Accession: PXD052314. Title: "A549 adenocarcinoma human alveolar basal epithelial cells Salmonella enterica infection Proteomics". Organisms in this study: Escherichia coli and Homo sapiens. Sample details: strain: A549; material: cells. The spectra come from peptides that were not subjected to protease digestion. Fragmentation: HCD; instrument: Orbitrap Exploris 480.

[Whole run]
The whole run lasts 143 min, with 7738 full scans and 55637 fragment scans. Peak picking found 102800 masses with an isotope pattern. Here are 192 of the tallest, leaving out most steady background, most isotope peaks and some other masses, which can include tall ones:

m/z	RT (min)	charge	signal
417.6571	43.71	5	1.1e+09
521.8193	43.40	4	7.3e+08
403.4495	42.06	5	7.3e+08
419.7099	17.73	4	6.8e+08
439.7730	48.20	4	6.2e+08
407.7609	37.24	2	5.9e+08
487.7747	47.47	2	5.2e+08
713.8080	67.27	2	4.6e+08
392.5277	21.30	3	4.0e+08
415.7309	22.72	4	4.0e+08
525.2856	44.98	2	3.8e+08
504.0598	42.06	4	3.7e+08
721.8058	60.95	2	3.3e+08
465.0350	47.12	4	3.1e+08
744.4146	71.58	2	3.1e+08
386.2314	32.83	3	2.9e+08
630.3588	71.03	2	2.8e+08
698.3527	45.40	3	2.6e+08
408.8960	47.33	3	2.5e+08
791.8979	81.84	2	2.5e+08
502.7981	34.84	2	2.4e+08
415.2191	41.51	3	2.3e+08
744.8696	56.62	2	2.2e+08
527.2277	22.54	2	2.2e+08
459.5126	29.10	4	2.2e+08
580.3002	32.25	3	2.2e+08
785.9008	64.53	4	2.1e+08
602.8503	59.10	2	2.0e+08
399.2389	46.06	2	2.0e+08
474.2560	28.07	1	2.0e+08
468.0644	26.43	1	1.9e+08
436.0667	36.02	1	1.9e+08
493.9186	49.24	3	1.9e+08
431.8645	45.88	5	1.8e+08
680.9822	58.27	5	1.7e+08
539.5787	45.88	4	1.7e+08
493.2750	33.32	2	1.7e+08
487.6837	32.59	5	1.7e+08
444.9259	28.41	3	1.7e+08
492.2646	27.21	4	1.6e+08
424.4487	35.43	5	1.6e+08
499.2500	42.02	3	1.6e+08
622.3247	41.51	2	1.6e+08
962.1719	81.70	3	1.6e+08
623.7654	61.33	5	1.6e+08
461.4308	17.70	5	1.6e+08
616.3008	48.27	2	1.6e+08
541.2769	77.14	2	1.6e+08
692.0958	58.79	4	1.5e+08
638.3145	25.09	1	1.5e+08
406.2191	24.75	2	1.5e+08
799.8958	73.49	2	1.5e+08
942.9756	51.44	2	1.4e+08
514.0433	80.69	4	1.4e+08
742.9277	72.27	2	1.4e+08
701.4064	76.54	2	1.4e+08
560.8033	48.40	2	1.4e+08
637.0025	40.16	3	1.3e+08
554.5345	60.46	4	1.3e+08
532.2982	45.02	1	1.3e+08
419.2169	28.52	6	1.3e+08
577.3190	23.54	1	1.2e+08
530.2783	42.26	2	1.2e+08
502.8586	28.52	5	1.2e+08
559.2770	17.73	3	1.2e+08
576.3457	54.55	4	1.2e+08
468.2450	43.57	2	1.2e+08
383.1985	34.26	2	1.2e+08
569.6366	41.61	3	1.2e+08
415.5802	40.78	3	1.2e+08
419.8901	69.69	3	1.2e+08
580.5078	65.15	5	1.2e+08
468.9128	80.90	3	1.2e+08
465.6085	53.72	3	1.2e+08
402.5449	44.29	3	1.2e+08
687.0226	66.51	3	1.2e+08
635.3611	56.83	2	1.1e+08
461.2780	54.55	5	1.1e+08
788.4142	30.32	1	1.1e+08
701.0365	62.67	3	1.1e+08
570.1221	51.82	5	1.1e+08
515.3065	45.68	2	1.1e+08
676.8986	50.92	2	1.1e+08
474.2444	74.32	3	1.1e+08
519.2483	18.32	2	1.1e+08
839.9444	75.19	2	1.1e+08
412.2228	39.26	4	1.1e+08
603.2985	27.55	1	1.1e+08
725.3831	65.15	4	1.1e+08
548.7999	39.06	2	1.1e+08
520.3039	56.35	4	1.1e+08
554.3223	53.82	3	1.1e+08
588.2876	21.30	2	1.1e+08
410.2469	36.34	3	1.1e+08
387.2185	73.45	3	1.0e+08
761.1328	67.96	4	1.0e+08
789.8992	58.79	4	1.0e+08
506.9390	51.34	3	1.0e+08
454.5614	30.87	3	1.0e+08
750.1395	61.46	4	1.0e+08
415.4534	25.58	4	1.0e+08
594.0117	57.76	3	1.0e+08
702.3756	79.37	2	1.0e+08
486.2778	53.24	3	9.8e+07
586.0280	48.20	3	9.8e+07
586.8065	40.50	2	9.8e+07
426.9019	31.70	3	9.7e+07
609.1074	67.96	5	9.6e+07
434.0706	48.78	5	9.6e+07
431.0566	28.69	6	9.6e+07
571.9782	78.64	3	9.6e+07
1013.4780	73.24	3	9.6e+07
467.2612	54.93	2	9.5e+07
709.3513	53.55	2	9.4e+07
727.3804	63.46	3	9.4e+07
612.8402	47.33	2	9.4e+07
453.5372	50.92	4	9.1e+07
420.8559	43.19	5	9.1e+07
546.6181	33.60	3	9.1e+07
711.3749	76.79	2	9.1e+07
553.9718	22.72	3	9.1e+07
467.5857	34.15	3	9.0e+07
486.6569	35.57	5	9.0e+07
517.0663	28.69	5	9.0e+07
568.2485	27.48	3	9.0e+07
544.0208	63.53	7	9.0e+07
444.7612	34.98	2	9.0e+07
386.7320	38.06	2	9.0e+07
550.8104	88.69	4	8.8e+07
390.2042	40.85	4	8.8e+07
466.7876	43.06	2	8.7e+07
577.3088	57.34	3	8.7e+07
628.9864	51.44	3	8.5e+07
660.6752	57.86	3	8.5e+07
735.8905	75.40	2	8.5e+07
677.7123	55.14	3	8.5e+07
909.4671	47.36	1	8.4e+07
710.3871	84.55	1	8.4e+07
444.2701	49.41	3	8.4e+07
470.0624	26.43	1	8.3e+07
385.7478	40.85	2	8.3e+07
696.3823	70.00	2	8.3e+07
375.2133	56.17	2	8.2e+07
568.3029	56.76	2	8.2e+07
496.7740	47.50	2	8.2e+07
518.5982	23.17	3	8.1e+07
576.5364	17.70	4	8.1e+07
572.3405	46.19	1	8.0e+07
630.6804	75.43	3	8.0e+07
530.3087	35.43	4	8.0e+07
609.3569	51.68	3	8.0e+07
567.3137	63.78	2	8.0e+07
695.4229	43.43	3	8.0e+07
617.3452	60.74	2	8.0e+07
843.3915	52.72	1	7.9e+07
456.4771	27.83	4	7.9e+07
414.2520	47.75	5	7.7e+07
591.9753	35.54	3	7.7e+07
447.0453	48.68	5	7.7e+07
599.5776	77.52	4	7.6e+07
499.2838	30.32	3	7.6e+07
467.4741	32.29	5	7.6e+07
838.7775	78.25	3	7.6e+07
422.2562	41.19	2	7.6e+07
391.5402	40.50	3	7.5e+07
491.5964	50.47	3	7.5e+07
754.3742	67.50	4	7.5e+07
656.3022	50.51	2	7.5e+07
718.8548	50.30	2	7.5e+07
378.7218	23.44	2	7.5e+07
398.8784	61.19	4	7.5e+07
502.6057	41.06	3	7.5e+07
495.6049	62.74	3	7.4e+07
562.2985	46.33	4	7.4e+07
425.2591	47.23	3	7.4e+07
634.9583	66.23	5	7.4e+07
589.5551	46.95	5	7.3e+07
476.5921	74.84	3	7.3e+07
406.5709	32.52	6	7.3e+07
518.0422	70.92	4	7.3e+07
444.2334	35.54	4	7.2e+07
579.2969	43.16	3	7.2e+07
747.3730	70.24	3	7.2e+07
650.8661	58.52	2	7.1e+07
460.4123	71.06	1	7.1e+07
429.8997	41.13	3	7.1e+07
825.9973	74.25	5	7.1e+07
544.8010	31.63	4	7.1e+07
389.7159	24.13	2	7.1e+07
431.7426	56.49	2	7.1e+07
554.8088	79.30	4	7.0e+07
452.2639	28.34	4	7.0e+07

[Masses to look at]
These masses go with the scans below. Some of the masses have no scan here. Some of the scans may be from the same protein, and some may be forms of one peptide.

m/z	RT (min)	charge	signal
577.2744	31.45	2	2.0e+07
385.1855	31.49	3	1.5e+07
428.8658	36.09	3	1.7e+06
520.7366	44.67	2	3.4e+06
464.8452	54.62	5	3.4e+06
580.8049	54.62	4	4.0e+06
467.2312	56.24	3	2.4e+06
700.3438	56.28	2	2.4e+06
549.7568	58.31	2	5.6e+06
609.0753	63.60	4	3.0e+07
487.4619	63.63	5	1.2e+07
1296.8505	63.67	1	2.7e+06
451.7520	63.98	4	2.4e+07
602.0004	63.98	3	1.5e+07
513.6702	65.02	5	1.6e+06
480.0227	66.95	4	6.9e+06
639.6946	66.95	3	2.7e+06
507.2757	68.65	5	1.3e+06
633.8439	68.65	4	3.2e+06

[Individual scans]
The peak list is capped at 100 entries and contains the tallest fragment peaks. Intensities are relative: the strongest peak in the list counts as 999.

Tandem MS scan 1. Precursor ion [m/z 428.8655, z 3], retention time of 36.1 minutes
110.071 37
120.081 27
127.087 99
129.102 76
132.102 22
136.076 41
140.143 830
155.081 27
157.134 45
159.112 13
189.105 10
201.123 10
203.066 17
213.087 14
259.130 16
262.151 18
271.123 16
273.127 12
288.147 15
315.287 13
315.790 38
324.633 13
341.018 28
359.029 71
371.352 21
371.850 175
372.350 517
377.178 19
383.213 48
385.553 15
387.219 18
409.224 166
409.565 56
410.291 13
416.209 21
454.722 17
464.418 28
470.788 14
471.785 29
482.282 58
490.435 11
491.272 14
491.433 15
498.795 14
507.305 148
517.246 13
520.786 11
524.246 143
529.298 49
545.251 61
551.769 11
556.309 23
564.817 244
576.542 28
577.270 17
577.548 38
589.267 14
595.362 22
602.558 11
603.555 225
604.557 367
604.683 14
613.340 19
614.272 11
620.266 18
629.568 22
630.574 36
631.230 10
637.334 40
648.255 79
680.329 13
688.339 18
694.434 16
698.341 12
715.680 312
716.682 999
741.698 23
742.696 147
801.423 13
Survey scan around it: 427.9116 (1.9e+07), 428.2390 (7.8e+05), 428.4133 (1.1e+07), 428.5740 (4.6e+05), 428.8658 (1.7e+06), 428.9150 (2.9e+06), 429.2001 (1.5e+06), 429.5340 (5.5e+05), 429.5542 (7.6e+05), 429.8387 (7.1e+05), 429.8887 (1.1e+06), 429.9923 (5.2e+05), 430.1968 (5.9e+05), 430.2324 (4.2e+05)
Hits:
1. MRQECLDSRF: 0.90
From: Proteasome subunit alpha type-1 (PSMA1, P25786)
Fragment assignments: Imm-F (120.08), b2-NH3 (271.12), b4^2 (273.13), b2 (288.15), b5^2 (324.63), y3 (409.22), b3 (416.21), y4 (524.25), b4 (545.25), y9^2 (577.27), a5 (620.27), b5-NH3 (631.23), y5 (637.33), b5 (648.26)

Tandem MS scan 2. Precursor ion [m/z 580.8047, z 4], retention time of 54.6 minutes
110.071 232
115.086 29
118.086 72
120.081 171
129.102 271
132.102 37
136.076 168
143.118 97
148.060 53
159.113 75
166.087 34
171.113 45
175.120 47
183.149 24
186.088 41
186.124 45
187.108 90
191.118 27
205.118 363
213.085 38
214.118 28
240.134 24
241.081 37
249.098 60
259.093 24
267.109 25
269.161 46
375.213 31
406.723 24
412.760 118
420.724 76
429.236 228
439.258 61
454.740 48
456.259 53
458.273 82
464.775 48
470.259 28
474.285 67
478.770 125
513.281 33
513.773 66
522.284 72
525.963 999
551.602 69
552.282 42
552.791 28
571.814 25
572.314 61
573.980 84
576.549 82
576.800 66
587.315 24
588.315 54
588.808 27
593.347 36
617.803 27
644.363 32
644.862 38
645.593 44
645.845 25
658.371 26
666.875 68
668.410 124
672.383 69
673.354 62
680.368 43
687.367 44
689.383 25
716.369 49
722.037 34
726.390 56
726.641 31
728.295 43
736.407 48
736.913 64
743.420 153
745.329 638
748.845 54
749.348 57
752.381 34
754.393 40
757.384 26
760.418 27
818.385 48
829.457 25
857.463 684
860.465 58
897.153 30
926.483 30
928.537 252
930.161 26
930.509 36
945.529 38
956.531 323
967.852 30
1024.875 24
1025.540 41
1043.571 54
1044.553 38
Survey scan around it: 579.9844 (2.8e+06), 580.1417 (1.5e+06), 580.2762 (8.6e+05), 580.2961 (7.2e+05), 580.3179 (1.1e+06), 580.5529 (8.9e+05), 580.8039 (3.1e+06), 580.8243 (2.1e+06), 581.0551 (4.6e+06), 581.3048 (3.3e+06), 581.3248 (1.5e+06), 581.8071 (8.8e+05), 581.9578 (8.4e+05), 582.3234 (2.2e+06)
Hits:
1. RQECLDSRFVFDRPLPVSR: 0.99
From: Proteasome subunit alpha type-1 (PSMA1, P25786)
Fragment assignments: Imm-F (120.08), y1 (175.12), y7^2 (412.76), y4 (458.27), y13^3 (525.96), b13^3 (551.60), p-NH3^4 (576.55), p-NH3^4 isotope (576.80), y10^2 (593.35), b10^2 (617.80), y11^2 (666.88), y6 (668.41), y18^3 (722.04), y12-NH3^2 (736.41), y12-NH3^2 isotope (736.91), b6 (745.33), b12^2 (748.85), b12^2 isotope (749.35), b13-NH3^2 (818.39)

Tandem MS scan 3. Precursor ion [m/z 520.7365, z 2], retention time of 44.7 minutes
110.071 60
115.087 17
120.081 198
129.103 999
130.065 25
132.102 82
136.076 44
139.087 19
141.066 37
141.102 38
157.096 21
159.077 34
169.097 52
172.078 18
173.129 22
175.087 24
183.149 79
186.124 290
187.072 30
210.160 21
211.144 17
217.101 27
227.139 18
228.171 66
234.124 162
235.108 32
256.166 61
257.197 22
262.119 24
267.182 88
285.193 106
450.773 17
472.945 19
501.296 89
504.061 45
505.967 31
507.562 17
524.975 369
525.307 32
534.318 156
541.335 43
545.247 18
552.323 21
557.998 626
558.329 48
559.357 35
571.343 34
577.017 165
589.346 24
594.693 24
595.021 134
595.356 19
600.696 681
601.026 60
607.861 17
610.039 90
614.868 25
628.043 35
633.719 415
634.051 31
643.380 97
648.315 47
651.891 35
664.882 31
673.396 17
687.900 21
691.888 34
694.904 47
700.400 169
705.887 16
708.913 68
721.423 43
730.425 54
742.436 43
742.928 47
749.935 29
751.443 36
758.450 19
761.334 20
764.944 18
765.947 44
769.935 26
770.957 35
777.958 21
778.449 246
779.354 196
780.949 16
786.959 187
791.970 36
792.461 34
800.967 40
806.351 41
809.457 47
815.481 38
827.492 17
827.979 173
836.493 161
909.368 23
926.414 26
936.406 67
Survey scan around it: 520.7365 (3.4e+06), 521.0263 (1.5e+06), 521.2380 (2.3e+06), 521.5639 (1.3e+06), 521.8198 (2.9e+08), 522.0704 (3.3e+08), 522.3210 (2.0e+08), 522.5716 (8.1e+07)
Hits:
1. NFMRQECL: 0.90
From: Proteasome subunit alpha type-1 (PSMA1, P25786)
Fragment assignments: Imm-F (120.08), y1 (132.10), y2-H2O (217.10), a2 (234.12), y2 (235.11), b2 (262.12), y5 (648.32), y6-H2O (761.33), y6 (779.35), b6 (806.35), b7 (909.37), y7 (926.41)

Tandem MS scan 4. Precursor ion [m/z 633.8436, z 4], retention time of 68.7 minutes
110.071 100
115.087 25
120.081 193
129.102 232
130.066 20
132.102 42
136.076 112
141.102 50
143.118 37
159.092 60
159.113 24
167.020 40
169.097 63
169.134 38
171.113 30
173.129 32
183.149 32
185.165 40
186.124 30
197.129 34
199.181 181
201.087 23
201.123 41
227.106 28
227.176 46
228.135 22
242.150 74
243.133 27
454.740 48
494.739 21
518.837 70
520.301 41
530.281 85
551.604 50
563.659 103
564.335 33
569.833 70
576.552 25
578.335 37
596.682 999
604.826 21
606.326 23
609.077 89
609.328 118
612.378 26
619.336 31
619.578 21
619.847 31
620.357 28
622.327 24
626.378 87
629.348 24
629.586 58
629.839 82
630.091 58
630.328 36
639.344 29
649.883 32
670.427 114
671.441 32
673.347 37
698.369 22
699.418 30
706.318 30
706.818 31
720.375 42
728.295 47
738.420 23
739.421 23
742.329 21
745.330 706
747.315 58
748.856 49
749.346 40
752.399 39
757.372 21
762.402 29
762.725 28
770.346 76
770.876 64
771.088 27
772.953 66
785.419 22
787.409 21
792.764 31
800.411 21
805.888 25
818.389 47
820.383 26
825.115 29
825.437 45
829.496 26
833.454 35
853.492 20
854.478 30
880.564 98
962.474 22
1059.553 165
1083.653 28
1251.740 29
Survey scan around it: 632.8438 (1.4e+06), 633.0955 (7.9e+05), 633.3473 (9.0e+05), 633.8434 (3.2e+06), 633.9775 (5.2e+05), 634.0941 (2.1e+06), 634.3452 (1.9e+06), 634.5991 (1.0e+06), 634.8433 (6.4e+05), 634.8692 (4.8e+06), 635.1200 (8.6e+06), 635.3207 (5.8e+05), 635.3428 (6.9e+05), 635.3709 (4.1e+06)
Compared with scan 2, this peptide measures about 212.16 Da heavier. The peaks in common include that scan's b6, b12^2 and b13^3. Moved by the same mass, divided by the ion's charge: that scan's y4 to 670.43 (y6 here), y6 to 880.56 (y8 here), y7^2 to 518.84 (y9^2 here), y10^2 to 699.42 (y12^2 here), y11^2 to 772.95 (y13^2 here).
Hits:
1. RQECLDSRFVFDRPLPVSRLV: 0.90
From: Proteasome subunit alpha type-1 (PSMA1, P25786)
Fragment assignments: Imm-F (120.08), int(PV-CO) (169.13), int(PV) (197.13), b8^2 (494.74), y9^2 (518.84), b13^3 (551.60), y15^3 (596.68), p-H2O^4 (629.35), p-NH3^4 (629.59), p-NH3^4 isotope (629.84), p-NH3^4 2nd isotope (630.09), y11^2 (649.88), y6 (670.43), y12^2 (699.42), b6 (745.33), b12^2 (748.86), y13^2 (772.95), y20^3 (792.76), b13-NH3^2 (818.39), y8 (880.56)

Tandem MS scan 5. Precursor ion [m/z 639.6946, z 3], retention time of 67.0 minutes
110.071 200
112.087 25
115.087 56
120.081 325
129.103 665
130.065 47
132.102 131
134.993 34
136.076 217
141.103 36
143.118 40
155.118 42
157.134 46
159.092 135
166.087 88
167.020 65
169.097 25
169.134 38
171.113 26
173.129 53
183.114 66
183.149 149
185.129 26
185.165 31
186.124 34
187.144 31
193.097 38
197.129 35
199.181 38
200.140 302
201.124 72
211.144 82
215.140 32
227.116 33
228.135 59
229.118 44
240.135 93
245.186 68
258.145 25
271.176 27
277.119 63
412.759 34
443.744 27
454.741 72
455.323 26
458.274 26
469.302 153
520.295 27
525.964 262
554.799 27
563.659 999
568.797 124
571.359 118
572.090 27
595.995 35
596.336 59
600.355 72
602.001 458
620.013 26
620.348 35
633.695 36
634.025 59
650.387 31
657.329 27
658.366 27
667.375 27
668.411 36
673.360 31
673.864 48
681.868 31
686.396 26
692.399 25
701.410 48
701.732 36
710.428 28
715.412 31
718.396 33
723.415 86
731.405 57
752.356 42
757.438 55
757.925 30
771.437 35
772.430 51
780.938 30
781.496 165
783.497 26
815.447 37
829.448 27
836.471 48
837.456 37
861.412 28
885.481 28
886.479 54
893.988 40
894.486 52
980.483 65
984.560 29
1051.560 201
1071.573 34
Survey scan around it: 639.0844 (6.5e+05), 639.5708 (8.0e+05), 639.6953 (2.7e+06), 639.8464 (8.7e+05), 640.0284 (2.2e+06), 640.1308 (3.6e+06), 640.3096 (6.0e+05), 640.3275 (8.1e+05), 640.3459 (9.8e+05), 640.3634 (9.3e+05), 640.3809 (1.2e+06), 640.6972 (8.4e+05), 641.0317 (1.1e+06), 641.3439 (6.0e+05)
Hits:
1. LDSRFVFDRPLPVSRL: 0.99
From: Proteasome subunit alpha type-1 (PSMA1, P25786)
Fragment assignments: Imm-R-NH3 (112.09), Imm-F (120.08), y1 (132.10), a2 (201.12), b2 (229.12), y2-NH3 (271.18), y8^2 (469.30), y14^3 (563.66), b9^2 (568.80), y5 (571.36), y10^2 (600.36), y15^3 (602.00), p-H2O^3 (633.70), p-NH3^3 (634.03), b11^2 (673.86), b6 (718.40), y12^2 (723.42), y7 (781.50), b14^2 (815.45), y14-NH3^2 (836.47), y15-NH3^2 (893.99), y15-NH3^2 isotope (894.49), b8 (980.48)

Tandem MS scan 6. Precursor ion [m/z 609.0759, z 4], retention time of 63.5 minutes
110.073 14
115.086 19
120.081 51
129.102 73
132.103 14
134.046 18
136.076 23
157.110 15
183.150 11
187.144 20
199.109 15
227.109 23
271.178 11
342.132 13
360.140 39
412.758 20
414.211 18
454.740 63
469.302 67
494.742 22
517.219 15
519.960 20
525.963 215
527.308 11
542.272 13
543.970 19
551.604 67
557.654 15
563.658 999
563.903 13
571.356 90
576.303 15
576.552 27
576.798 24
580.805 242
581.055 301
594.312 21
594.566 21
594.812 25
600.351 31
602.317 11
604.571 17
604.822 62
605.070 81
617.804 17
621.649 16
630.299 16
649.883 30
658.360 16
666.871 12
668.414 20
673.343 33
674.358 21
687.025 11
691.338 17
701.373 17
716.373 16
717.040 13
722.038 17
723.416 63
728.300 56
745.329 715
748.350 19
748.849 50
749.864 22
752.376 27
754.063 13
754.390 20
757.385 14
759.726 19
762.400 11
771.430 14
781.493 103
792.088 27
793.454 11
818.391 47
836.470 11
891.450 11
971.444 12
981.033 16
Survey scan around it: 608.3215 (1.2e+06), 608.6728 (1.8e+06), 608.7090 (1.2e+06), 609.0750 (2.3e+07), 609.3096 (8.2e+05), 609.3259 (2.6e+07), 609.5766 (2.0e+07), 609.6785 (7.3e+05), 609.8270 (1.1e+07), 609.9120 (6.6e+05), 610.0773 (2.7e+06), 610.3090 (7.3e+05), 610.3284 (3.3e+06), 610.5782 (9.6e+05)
Relative to scan 4, the neutral mass is about 99.07 Da lighter. Recurring here: scan 4's b6, b12^2 and b13^3. Moved by the same mass, divided by the ion's charge: that scan's y6 to 571.36 (y5 here), y8 to 781.49 (y7 here), y9^2 to 469.30 (y8^2 here), y11^2 to 600.35 (y10^2 here), y12^2 to 649.88 (y11^2 here).
Hits:
1. RQECLDSRFVFDRPLPVSRL: 0.99
From: Proteasome subunit alpha type-1 (PSMA1, P25786)
Fragment assignments: Imm-F (120.08), y1 (132.10), y2-NH3 (271.18), b3 (414.21), y8^2 (469.30), b4 (517.22), b13^3 (551.60), y14^3 (563.66), y5 (571.36), y10^2 (600.35), p-H2O^4 (604.57), p-NH3^4 (604.82), p-NH3^4 isotope (605.07), b10^2 (617.80), b15^3 (621.65), b5 (630.30), y11^2 (649.88), b17^3 (687.03), b11^2 (691.34), y18^3 (717.04), y12^2 (723.42), b6-NH3 (728.30), b6 (745.33), b12^2 (748.85), y19^3 (759.73), y7 (781.49), b13-NH3^2 (818.39), y14-NH3^2 (836.47), b8-NH3 (971.44)

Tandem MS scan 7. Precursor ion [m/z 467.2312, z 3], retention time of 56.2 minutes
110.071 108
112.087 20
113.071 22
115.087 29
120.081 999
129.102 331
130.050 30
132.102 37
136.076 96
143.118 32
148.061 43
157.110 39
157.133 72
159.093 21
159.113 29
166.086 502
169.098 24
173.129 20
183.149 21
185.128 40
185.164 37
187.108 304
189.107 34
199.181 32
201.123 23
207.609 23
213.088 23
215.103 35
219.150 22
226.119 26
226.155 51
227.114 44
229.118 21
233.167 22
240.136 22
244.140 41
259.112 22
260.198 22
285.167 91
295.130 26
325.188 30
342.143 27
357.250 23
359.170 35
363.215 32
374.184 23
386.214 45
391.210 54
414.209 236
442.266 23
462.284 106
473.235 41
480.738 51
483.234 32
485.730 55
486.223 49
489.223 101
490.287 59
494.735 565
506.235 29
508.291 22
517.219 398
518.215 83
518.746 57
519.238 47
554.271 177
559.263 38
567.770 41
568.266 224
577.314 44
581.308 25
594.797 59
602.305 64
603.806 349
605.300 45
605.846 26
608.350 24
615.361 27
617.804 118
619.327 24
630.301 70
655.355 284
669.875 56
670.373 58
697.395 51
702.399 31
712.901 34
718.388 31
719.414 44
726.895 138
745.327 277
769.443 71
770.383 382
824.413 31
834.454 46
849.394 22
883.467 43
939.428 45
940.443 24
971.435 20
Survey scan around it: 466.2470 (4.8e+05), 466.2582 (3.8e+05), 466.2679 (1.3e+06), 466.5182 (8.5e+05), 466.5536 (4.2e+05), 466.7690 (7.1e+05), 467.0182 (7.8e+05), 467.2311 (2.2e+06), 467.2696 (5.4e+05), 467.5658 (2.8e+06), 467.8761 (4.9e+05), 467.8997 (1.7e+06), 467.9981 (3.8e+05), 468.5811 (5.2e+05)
Against scan 6, the neutral mass is about 1033.60 Da lighter. Shared peaks include scan 6's b3, b4, b5, b6 and b10^2.
Hits:
1. RQECLDSRFVF: 0.99
From: Proteasome subunit alpha type-1 (PSMA1, P25786)
Fragment assignments: Imm-R-NH3 (112.09), Imm-F (120.08), y1 (166.09), int(LD-CO) (201.12), b3^2 (207.61), int(LD) (229.12), int(SR) (244.14), b4^2 (259.11), b2 (285.17), int(DSR) (359.17), a3 (386.21), int(SRF) (391.21), b3 (414.21), b8-H2O^2 (485.73), b8-NH3^2 (486.22), a4 (489.22), b8^2 (494.74), int(DSRF) (506.24), b4 (517.22), b9-H2O^2 (559.26), b9^2 (568.27), a5 (602.31), b10^2 (617.80), b5 (630.30), y5 (655.36), b6 (745.33), y6 (770.38), y7 (883.47), b8-NH3 (971.44)

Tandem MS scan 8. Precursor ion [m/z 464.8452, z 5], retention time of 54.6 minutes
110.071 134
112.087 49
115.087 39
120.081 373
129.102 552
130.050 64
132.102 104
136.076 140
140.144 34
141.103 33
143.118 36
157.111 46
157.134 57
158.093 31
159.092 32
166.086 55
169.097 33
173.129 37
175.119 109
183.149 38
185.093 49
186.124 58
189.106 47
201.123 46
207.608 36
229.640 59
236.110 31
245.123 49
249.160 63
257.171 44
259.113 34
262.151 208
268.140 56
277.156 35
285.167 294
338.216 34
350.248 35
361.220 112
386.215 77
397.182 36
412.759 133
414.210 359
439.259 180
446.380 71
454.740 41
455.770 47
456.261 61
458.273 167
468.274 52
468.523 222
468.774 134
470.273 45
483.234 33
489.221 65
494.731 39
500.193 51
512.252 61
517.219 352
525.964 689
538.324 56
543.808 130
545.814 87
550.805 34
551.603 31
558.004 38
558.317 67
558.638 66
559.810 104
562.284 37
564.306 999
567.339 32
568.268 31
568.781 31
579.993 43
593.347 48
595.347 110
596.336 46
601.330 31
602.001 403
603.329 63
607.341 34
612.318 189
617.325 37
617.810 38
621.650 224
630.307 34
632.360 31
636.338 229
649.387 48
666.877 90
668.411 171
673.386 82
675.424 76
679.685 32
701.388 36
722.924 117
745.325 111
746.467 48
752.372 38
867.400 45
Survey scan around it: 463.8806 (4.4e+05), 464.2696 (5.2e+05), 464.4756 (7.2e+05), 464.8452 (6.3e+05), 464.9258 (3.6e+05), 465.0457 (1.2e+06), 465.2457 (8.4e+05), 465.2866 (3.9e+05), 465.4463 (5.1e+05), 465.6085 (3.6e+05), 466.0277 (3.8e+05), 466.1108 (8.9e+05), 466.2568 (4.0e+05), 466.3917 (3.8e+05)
Same neutral mass as scan 2, in a different charge state and at about the same time. Recurring here: scan 2's b13^3, y1, y4, y6, y7^2, y10^2, y11^2 and y13^3.
Hits:
1. RQECLDSRFVFDRPLPVSR: 0.99
From: Proteasome subunit alpha type-1 (PSMA1, P25786)
Fragment assignments: Imm-R-NH3 (112.09), Imm-F (120.08), y1-NH3 (158.09), y1 (175.12), b3^2 (207.61), y4^2 (229.64), y2-NH3 (245.12), a2 (257.17), b4^2 (259.11), y2 (262.15), b2-NH3 (268.14), b2 (285.17), y3 (361.22), a3 (386.22), b3-NH3 (397.18), y7^2 (412.76), b3 (414.21), y4 (458.27), y8^2 (470.27), a4 (489.22), b8^2 (494.73), b4-NH3 (500.19), b4 (517.22), y13^3 (525.96), y9^2 (543.81), b13^3 (551.60), y14^3 (564.31), b9^2 (568.27), y10^2 (593.35), y15^3 (602.00), b10^2 (617.81), b15^3 (621.65), b5 (630.31), y16^3 (636.34), y11^2 (666.88), y6 (668.41), b6 (745.33)

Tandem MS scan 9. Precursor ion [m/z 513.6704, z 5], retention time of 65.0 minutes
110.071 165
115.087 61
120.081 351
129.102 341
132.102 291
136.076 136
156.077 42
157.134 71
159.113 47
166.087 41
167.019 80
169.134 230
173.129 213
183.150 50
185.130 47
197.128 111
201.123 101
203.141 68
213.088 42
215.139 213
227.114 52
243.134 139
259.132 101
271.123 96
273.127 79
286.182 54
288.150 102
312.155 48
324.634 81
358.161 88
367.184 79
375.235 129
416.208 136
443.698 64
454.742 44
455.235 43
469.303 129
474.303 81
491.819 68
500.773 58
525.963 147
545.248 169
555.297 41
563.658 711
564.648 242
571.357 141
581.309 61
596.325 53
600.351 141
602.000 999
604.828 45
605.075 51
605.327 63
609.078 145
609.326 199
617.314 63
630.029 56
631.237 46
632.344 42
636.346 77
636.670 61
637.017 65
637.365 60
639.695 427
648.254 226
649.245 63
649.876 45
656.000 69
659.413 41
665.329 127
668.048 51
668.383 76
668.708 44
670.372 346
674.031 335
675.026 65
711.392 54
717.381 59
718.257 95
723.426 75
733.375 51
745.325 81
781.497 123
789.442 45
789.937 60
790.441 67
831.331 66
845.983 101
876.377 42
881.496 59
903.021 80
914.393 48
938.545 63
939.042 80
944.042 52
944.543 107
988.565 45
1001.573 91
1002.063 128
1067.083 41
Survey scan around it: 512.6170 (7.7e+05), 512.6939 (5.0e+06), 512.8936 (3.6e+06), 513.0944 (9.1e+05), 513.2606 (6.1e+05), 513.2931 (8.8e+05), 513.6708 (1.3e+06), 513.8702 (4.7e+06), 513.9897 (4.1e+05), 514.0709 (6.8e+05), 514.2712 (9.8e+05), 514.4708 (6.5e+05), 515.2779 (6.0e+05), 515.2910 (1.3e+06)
Relative to scan 6, this peptide measures about 131.04 Da heavier. Recurring here: scan 6's y1, y5, y7, y8^2, y10^2, y11^2 and y14^3. Shifted by that mass, divided by the ion's charge: that scan's b3 to 545.25 (b4 here), b4 to 648.25 (b5 here), b6 to 876.38 (b7 here), b15^3 to 665.33 (b16^3 here).
Hits:
1. MRQECLDSRFVFDRPLPVSRL: 0.99
From: Proteasome subunit alpha type-1 (PSMA1, P25786)
Fragment assignments: Imm-F (120.08), y1 (132.10), int(PV-CO) (169.13), int(PV) (197.13), b2-NH3 (271.12), b4^2 (273.13), y5^2 (286.18), b2 (288.15), b5^2 (324.63), y3 (375.24), b3 (416.21), y8^2 (469.30), y4 (474.30), b4 (545.25), y14^3 (563.66), y5 (571.36), y10^2 (600.35), y15^3 (602.00), b5-NH3 (631.24), y16^3 (639.70), b5 (648.25), y11^2 (649.88), b16^3 (665.33), y17^3 (674.03), y7 (781.50), b7 (876.38)

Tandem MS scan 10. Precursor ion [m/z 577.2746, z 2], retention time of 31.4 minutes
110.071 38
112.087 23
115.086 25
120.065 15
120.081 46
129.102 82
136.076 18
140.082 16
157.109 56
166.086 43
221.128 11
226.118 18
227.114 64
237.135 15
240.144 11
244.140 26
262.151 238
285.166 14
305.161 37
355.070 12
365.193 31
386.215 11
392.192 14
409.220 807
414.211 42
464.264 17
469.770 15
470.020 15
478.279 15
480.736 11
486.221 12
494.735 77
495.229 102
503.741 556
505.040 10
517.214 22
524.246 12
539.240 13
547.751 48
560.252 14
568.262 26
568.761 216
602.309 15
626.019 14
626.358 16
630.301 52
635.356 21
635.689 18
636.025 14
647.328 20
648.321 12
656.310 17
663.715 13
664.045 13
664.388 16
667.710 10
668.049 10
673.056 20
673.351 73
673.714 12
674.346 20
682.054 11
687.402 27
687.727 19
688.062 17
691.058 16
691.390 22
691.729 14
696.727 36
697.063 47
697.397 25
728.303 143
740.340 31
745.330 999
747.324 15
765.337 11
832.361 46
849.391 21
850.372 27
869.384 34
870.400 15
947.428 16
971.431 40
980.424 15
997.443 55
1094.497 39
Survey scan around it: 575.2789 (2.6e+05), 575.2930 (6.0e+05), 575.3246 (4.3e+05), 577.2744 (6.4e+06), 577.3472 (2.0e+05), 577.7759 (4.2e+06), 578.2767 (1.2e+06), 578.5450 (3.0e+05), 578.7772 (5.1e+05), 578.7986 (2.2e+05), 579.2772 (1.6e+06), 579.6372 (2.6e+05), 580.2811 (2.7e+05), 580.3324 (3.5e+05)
Against scan 1, the neutral mass is about 131.04 Da lighter. The peaks in common include that scan's y3 and y4. Moved by the same mass: that scan's b3 to 285.17 (b2 here), b4 to 414.21 (b3 here), b5 to 517.21 (b4 here).
Hits:
1. RQECLDSRF: 0.99
From: Proteasome subunit alpha type-1 (PSMA1, P25786)
Fragment assignments: Imm-R-NH3 (112.09), Imm-F (120.08), y1 (166.09), int(SR) (244.14), b2 (285.17), y2-NH3 (305.16), a3 (386.22), y3-NH3 (392.19), y3 (409.22), b3 (414.21), b8-NH3^2 (486.22), b8^2 (494.74), b4 (517.21), y4 (524.25), p-NH3^2 (568.76), a5 (602.31), b5 (630.30), b6-NH3 (728.30), y6 (740.34), b6 (745.33), b7 (832.36), y7 (869.38), b8-NH3 (971.43), y8 (997.44)

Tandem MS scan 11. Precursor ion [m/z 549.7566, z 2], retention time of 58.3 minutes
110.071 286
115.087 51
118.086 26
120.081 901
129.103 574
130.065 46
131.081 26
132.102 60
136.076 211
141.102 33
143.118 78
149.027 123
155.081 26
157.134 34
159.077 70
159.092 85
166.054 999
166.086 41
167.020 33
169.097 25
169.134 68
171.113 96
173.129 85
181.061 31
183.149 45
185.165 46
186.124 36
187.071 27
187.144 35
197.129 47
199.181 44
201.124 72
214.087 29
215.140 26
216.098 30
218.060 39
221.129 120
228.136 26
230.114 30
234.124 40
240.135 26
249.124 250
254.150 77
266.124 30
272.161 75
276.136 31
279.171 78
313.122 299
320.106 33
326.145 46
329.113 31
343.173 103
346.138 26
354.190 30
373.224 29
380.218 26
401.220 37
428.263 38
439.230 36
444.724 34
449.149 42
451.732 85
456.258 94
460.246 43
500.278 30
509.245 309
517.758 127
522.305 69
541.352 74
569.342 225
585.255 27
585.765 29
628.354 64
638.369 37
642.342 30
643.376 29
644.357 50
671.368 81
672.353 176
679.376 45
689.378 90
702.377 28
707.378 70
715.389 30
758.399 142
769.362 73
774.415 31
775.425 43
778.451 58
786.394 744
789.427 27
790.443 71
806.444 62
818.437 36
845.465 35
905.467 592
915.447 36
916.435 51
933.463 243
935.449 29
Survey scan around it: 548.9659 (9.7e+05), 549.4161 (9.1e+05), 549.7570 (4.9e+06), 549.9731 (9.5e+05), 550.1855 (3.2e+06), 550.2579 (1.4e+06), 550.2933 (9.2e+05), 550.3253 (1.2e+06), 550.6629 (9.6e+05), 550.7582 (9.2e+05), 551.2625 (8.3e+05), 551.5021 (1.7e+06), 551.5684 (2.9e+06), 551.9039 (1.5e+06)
Hits:
1. DARLLCNFM(+15.99): 0.99
From: Proteasome subunit alpha type-1 (PSMA1, P25786)
Fragment assignments: Imm-F (120.08), a2 (159.08), y1 (166.05), b2 (187.07), int(CN) (218.06), y2-CH4SO (249.12), y2 (313.12), b3-NH3 (326.15), b3 (343.17), a4 (428.26), b4-NH3 (439.23), b4 (456.26), p-CH4SO^2 (517.76), b5 (569.34), a6 (644.36), b6 (672.35), a7 (758.40), b7-NH3 (769.36), b7 (786.39), a8 (905.47), b8-H2O (915.45), b8-NH3 (916.44), b8 (933.46)

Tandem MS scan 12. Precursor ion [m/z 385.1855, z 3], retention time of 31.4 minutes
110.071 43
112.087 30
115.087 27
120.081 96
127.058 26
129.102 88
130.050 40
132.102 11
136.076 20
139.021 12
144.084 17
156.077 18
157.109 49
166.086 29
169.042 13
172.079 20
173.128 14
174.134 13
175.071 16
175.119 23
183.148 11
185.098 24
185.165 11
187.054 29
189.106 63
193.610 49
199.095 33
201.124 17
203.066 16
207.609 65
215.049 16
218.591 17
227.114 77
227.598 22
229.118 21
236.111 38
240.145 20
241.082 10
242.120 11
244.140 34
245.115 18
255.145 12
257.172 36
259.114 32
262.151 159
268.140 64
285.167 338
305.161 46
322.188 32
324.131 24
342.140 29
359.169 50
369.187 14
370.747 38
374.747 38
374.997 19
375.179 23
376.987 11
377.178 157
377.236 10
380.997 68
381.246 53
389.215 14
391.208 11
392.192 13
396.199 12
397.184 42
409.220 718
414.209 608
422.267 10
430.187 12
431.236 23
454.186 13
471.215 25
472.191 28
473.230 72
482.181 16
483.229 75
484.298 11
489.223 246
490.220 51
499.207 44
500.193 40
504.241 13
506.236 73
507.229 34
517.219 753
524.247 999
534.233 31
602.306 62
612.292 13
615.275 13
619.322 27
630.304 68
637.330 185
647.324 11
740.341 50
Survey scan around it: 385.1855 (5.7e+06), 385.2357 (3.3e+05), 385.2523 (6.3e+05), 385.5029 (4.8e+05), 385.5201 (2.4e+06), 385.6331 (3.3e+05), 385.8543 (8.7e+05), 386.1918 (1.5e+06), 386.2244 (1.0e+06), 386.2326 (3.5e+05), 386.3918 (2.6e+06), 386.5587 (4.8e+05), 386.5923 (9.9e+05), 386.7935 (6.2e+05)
The same neutral mass as scan 10, in a different charge state and at about the same time. Recurring here: scan 10's b2, b3, b4, b5, y1, y3, y4 and y6.
Hits:
1. RQECLDSRF: 0.99
From: Proteasome subunit alpha type-1 (PSMA1, P25786)
Fragment assignments: Imm-R-NH3 (112.09), Imm-F (120.08), y1 (166.09), int(DS-CO) (175.07), b3-NH3^2 (199.10), int(LD-CO) (201.12), int(DS) (203.07), b3^2 (207.61), int(LD) (229.12), int(SR) (244.14), a2 (257.17), b4^2 (259.11), b2-NH3 (268.14), b2 (285.17), y2-NH3 (305.16), y2 (322.19), int(DSR) (359.17), y3-H2O (391.21), y3-NH3 (392.19), b3-H2O (396.20), b3-NH3 (397.18), y3 (409.22), b3 (414.21), a4 (489.22), y8-H2O^2 (490.22), b4-H2O (499.21), b4-NH3 (500.19), y4-H2O (506.24), b4 (517.22), y4 (524.25), a5 (602.31), b5-H2O (612.29), y5-H2O (619.32), b5 (630.30), y5 (637.33), y6 (740.34)

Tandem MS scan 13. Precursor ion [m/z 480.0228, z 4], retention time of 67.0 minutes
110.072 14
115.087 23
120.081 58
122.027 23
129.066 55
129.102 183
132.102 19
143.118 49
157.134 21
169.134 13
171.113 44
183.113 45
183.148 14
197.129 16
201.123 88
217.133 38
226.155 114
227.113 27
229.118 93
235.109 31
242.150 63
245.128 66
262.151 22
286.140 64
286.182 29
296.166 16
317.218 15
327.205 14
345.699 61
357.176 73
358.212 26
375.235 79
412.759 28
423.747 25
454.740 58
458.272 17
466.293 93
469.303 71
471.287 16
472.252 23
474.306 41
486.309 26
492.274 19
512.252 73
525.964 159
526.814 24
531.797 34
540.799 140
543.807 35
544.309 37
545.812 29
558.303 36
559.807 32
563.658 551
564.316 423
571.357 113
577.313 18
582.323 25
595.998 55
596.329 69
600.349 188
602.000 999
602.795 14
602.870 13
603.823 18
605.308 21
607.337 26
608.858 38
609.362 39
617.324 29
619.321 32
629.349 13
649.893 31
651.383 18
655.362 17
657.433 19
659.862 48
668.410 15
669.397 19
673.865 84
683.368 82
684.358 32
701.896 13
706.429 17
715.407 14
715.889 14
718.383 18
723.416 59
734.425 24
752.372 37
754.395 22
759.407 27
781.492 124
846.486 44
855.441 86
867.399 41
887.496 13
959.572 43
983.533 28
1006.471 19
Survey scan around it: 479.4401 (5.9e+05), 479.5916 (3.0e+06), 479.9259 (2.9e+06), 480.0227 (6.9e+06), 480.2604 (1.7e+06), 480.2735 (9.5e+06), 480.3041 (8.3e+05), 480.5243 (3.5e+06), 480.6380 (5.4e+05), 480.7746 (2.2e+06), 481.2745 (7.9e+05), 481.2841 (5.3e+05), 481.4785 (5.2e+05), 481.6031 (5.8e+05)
Same neutral mass as scan 5, in a different charge state and at about the same time. Shared peaks include that scan's y1, y5, y7, y8^2, y10^2, y12^2, y14^3 and y15^3.
Hits:
1. LDSRFVFDRPLPVSRL: 0.99
From: Proteasome subunit alpha type-1 (PSMA1, P25786)
Fragment assignments: Imm-F (120.08), y1 (132.10), int(PV-CO) (169.13), int(PV) (197.13), a2 (201.12), b2 (229.12), y5^2 (286.18), y3-NH3 (358.21), y3 (375.24), y8^2 (469.30), b4 (472.25), y4 (474.31), y9^2 (526.81), y14^3 (563.66), y5 (571.36), b15^3 (596.00), b15^3 isotope (596.33), y10^2 (600.35), y15^3 (602.00), b10^2 (617.32), b5 (619.32), b11^2 (673.87), b6 (718.38), y12^2 (723.42), y7 (781.49)

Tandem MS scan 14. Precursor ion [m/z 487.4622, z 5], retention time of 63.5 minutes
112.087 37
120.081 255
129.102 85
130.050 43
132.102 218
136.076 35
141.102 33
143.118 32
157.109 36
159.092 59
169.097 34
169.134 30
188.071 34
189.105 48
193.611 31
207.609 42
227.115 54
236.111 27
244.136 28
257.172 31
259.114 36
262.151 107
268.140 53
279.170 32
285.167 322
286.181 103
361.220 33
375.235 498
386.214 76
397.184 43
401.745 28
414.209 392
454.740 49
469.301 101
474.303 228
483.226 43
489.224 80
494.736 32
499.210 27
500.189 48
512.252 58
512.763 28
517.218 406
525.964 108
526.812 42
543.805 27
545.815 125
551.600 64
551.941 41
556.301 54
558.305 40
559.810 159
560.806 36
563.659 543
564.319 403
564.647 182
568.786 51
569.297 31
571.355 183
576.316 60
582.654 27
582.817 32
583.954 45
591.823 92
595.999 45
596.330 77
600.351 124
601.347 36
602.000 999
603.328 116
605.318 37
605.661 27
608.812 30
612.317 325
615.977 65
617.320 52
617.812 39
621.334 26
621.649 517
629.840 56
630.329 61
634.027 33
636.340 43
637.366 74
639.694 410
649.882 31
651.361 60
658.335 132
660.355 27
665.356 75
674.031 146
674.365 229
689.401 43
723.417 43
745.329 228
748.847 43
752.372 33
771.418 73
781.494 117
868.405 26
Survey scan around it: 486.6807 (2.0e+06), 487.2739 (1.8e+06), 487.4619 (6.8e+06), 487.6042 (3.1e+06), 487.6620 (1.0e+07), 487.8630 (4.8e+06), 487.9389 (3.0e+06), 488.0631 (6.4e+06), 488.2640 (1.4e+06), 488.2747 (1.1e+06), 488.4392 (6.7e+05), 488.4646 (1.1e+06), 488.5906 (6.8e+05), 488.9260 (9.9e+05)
Same neutral mass as scan 6, in a different charge state and at about the same time. Recurring here: scan 6's y1, y5, y7, y8^2, y10^2, y11^2, y12^2 and y14^3.
Hits:
1. RQECLDSRFVFDRPLPVSRL: 0.99
From: Proteasome subunit alpha type-1 (PSMA1, P25786)
Fragment assignments: Imm-R-NH3 (112.09), Imm-F (120.08), y1 (132.10), b3^2 (207.61), a2 (257.17), b4^2 (259.11), b2-NH3 (268.14), b2 (285.17), y5^2 (286.18), y3 (375.24), a3 (386.21), b3-NH3 (397.18), b3 (414.21), y8^2 (469.30), y4 (474.30), a4 (489.22), b8^2 (494.74), b4-H2O (499.21), b4-NH3 (500.19), b4 (517.22), y9^2 (526.81), b13^3 (551.60), y14^3 (563.66), y5 (571.36), b14^3 (583.95), y10^2 (600.35), y15^3 (602.00), b15^3 (621.65), y16^3 (639.69), y11^2 (649.88), y17^3 (674.03), y17^3 isotope (674.37), y12^2 (723.42), b6 (745.33), b12^2 (748.85), y7 (781.49)

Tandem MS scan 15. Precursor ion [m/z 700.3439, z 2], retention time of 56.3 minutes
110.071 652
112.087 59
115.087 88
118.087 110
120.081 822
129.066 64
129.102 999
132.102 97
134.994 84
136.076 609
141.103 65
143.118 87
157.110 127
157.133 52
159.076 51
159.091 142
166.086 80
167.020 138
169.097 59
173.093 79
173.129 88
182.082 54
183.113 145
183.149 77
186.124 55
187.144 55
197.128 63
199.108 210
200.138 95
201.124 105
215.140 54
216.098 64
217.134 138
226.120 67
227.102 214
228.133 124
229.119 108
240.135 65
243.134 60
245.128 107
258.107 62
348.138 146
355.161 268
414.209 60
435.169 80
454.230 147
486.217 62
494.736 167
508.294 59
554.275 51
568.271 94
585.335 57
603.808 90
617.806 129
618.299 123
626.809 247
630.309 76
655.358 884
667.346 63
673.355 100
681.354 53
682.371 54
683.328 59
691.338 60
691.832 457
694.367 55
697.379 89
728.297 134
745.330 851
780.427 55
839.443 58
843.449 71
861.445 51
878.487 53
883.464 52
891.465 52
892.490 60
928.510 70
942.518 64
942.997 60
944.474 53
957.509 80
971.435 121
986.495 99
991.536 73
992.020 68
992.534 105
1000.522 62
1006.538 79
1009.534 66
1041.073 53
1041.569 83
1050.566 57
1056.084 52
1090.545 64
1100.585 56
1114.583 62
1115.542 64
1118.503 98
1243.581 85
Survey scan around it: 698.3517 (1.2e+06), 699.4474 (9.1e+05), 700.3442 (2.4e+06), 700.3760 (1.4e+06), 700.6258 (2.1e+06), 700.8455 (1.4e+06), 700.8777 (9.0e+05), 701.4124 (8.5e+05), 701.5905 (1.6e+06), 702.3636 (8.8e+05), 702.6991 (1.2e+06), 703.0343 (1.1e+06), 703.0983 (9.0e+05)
The same neutral mass as scan 7, at another charge and at about the same time. Recurring here: scan 7's b5, b6, b8^2, b9^2, b10^2, y1, y5 and y7.
Hits:
1. RQECLDSRFVF: 0.99
From: Proteasome subunit alpha type-1 (PSMA1, P25786)
Fragment assignments: Imm-R-NH3 (112.09), Imm-F (120.08), y1 (166.09), b3 (414.21), b8-NH3^2 (486.22), b8^2 (494.74), b9^2 (568.27), b10^2 (617.81), b5 (630.31), y5 (655.36), p-H2O^2 (691.34), p-NH3^2 (691.83), b6-NH3 (728.30), b6 (745.33), y7 (883.46), b8-NH3 (971.44), b9-NH3 (1118.50), y10 (1243.58)

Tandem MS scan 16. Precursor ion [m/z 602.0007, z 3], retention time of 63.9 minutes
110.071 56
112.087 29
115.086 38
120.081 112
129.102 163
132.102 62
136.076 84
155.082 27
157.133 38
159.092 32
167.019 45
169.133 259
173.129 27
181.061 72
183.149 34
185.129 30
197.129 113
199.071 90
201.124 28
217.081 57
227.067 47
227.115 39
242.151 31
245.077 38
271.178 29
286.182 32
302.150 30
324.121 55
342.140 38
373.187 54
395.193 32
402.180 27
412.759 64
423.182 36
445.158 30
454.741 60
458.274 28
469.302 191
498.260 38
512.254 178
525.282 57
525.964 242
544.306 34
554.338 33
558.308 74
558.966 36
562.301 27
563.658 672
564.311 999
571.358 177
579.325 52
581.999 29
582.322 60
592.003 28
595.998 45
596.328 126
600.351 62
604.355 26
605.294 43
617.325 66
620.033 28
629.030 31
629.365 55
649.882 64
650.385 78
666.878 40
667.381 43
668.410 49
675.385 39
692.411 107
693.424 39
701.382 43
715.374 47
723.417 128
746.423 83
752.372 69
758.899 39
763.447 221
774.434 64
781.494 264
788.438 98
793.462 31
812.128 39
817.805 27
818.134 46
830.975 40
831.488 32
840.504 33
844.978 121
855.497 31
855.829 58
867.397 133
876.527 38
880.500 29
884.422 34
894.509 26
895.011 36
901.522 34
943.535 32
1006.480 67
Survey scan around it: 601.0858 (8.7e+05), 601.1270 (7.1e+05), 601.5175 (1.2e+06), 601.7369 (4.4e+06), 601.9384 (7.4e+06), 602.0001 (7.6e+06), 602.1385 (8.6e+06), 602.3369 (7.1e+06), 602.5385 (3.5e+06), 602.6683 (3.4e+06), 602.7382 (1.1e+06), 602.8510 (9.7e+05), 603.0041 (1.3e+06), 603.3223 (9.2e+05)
Compared with scan 5, the neutral mass is about 113.08 Da lighter. Recurring here: scan 5's y1, y5, y7, y8^2, y10^2, y12^2 and y14^3. Shifted by that mass, divided by the ion's charge: scan 5's b8 to 867.40 (b7 here), b9^2 to 512.25 (b8^2 here), b11^2 to 617.33 (b10^2 here), b14^2 to 758.90 (b13^2 here).
Hits:
1. DSRFVFDRPLPVSRL: 0.99
From: Proteasome subunit alpha type-1 (PSMA1, P25786)
Fragment assignments: Imm-R-NH3 (112.09), Imm-F (120.08), y1 (132.10), y2-NH3 (271.18), y5^2 (286.18), b3-NH3 (342.14), y8^2 (469.30), b8^2 (512.25), y14^3 (563.66), y5 (571.36), p-H2O^3 (596.00), p-NH3^3 (596.33), y10^2 (600.35), b10^2 (617.33), y11^2 (649.88), y11^2 isotope (650.39), b12^2 (715.37), y12^2 (723.42), b6 (752.37), b13^2 (758.90), y7 (781.49), y14^2 (844.98), b7 (867.40), b8-NH3 (1006.48)

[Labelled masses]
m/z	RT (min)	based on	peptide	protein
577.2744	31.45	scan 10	RQECLDSRF	PSMA1
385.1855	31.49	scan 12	RQECLDSRF	PSMA1
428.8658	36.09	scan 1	MRQECLDSRF	PSMA1
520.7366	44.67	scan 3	NFMRQECL	PSMA1
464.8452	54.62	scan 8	RQECLDSRFVFDRPLPVSR	PSMA1
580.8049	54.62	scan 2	RQECLDSRFVFDRPLPVSR	PSMA1
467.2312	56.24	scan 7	RQECLDSRFVF	PSMA1
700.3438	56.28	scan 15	RQECLDSRFVF	PSMA1
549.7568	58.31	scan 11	DARLLCNFM(+15.99)	PSMA1
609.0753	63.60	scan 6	RQECLDSRFVFDRPLPVSRL	PSMA1
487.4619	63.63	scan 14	RQECLDSRFVFDRPLPVSRL	PSMA1
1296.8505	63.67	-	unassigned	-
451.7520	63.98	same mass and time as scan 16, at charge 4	DSRFVFDRPLPVSRL	PSMA1
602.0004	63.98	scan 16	DSRFVFDRPLPVSRL	PSMA1
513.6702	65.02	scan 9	MRQECLDSRFVFDRPLPVSRL	PSMA1
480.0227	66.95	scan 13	LDSRFVFDRPLPVSRL	PSMA1
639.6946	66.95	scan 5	LDSRFVFDRPLPVSRL	PSMA1
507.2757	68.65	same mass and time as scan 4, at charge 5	RQECLDSRFVFDRPLPVSRLV	PSMA1
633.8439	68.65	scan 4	RQECLDSRFVFDRPLPVSRLV	PSMA1

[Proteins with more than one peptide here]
- Scans 1, 2, 3, 4, 5, 6, 7, 8, 9, 10, 11, 12, 13, 14, 15 and 16: 11 peptides of Proteasome subunit alpha type-1 (PSMA1, P25786). These scans cover residues 80-109 of its 263 residues.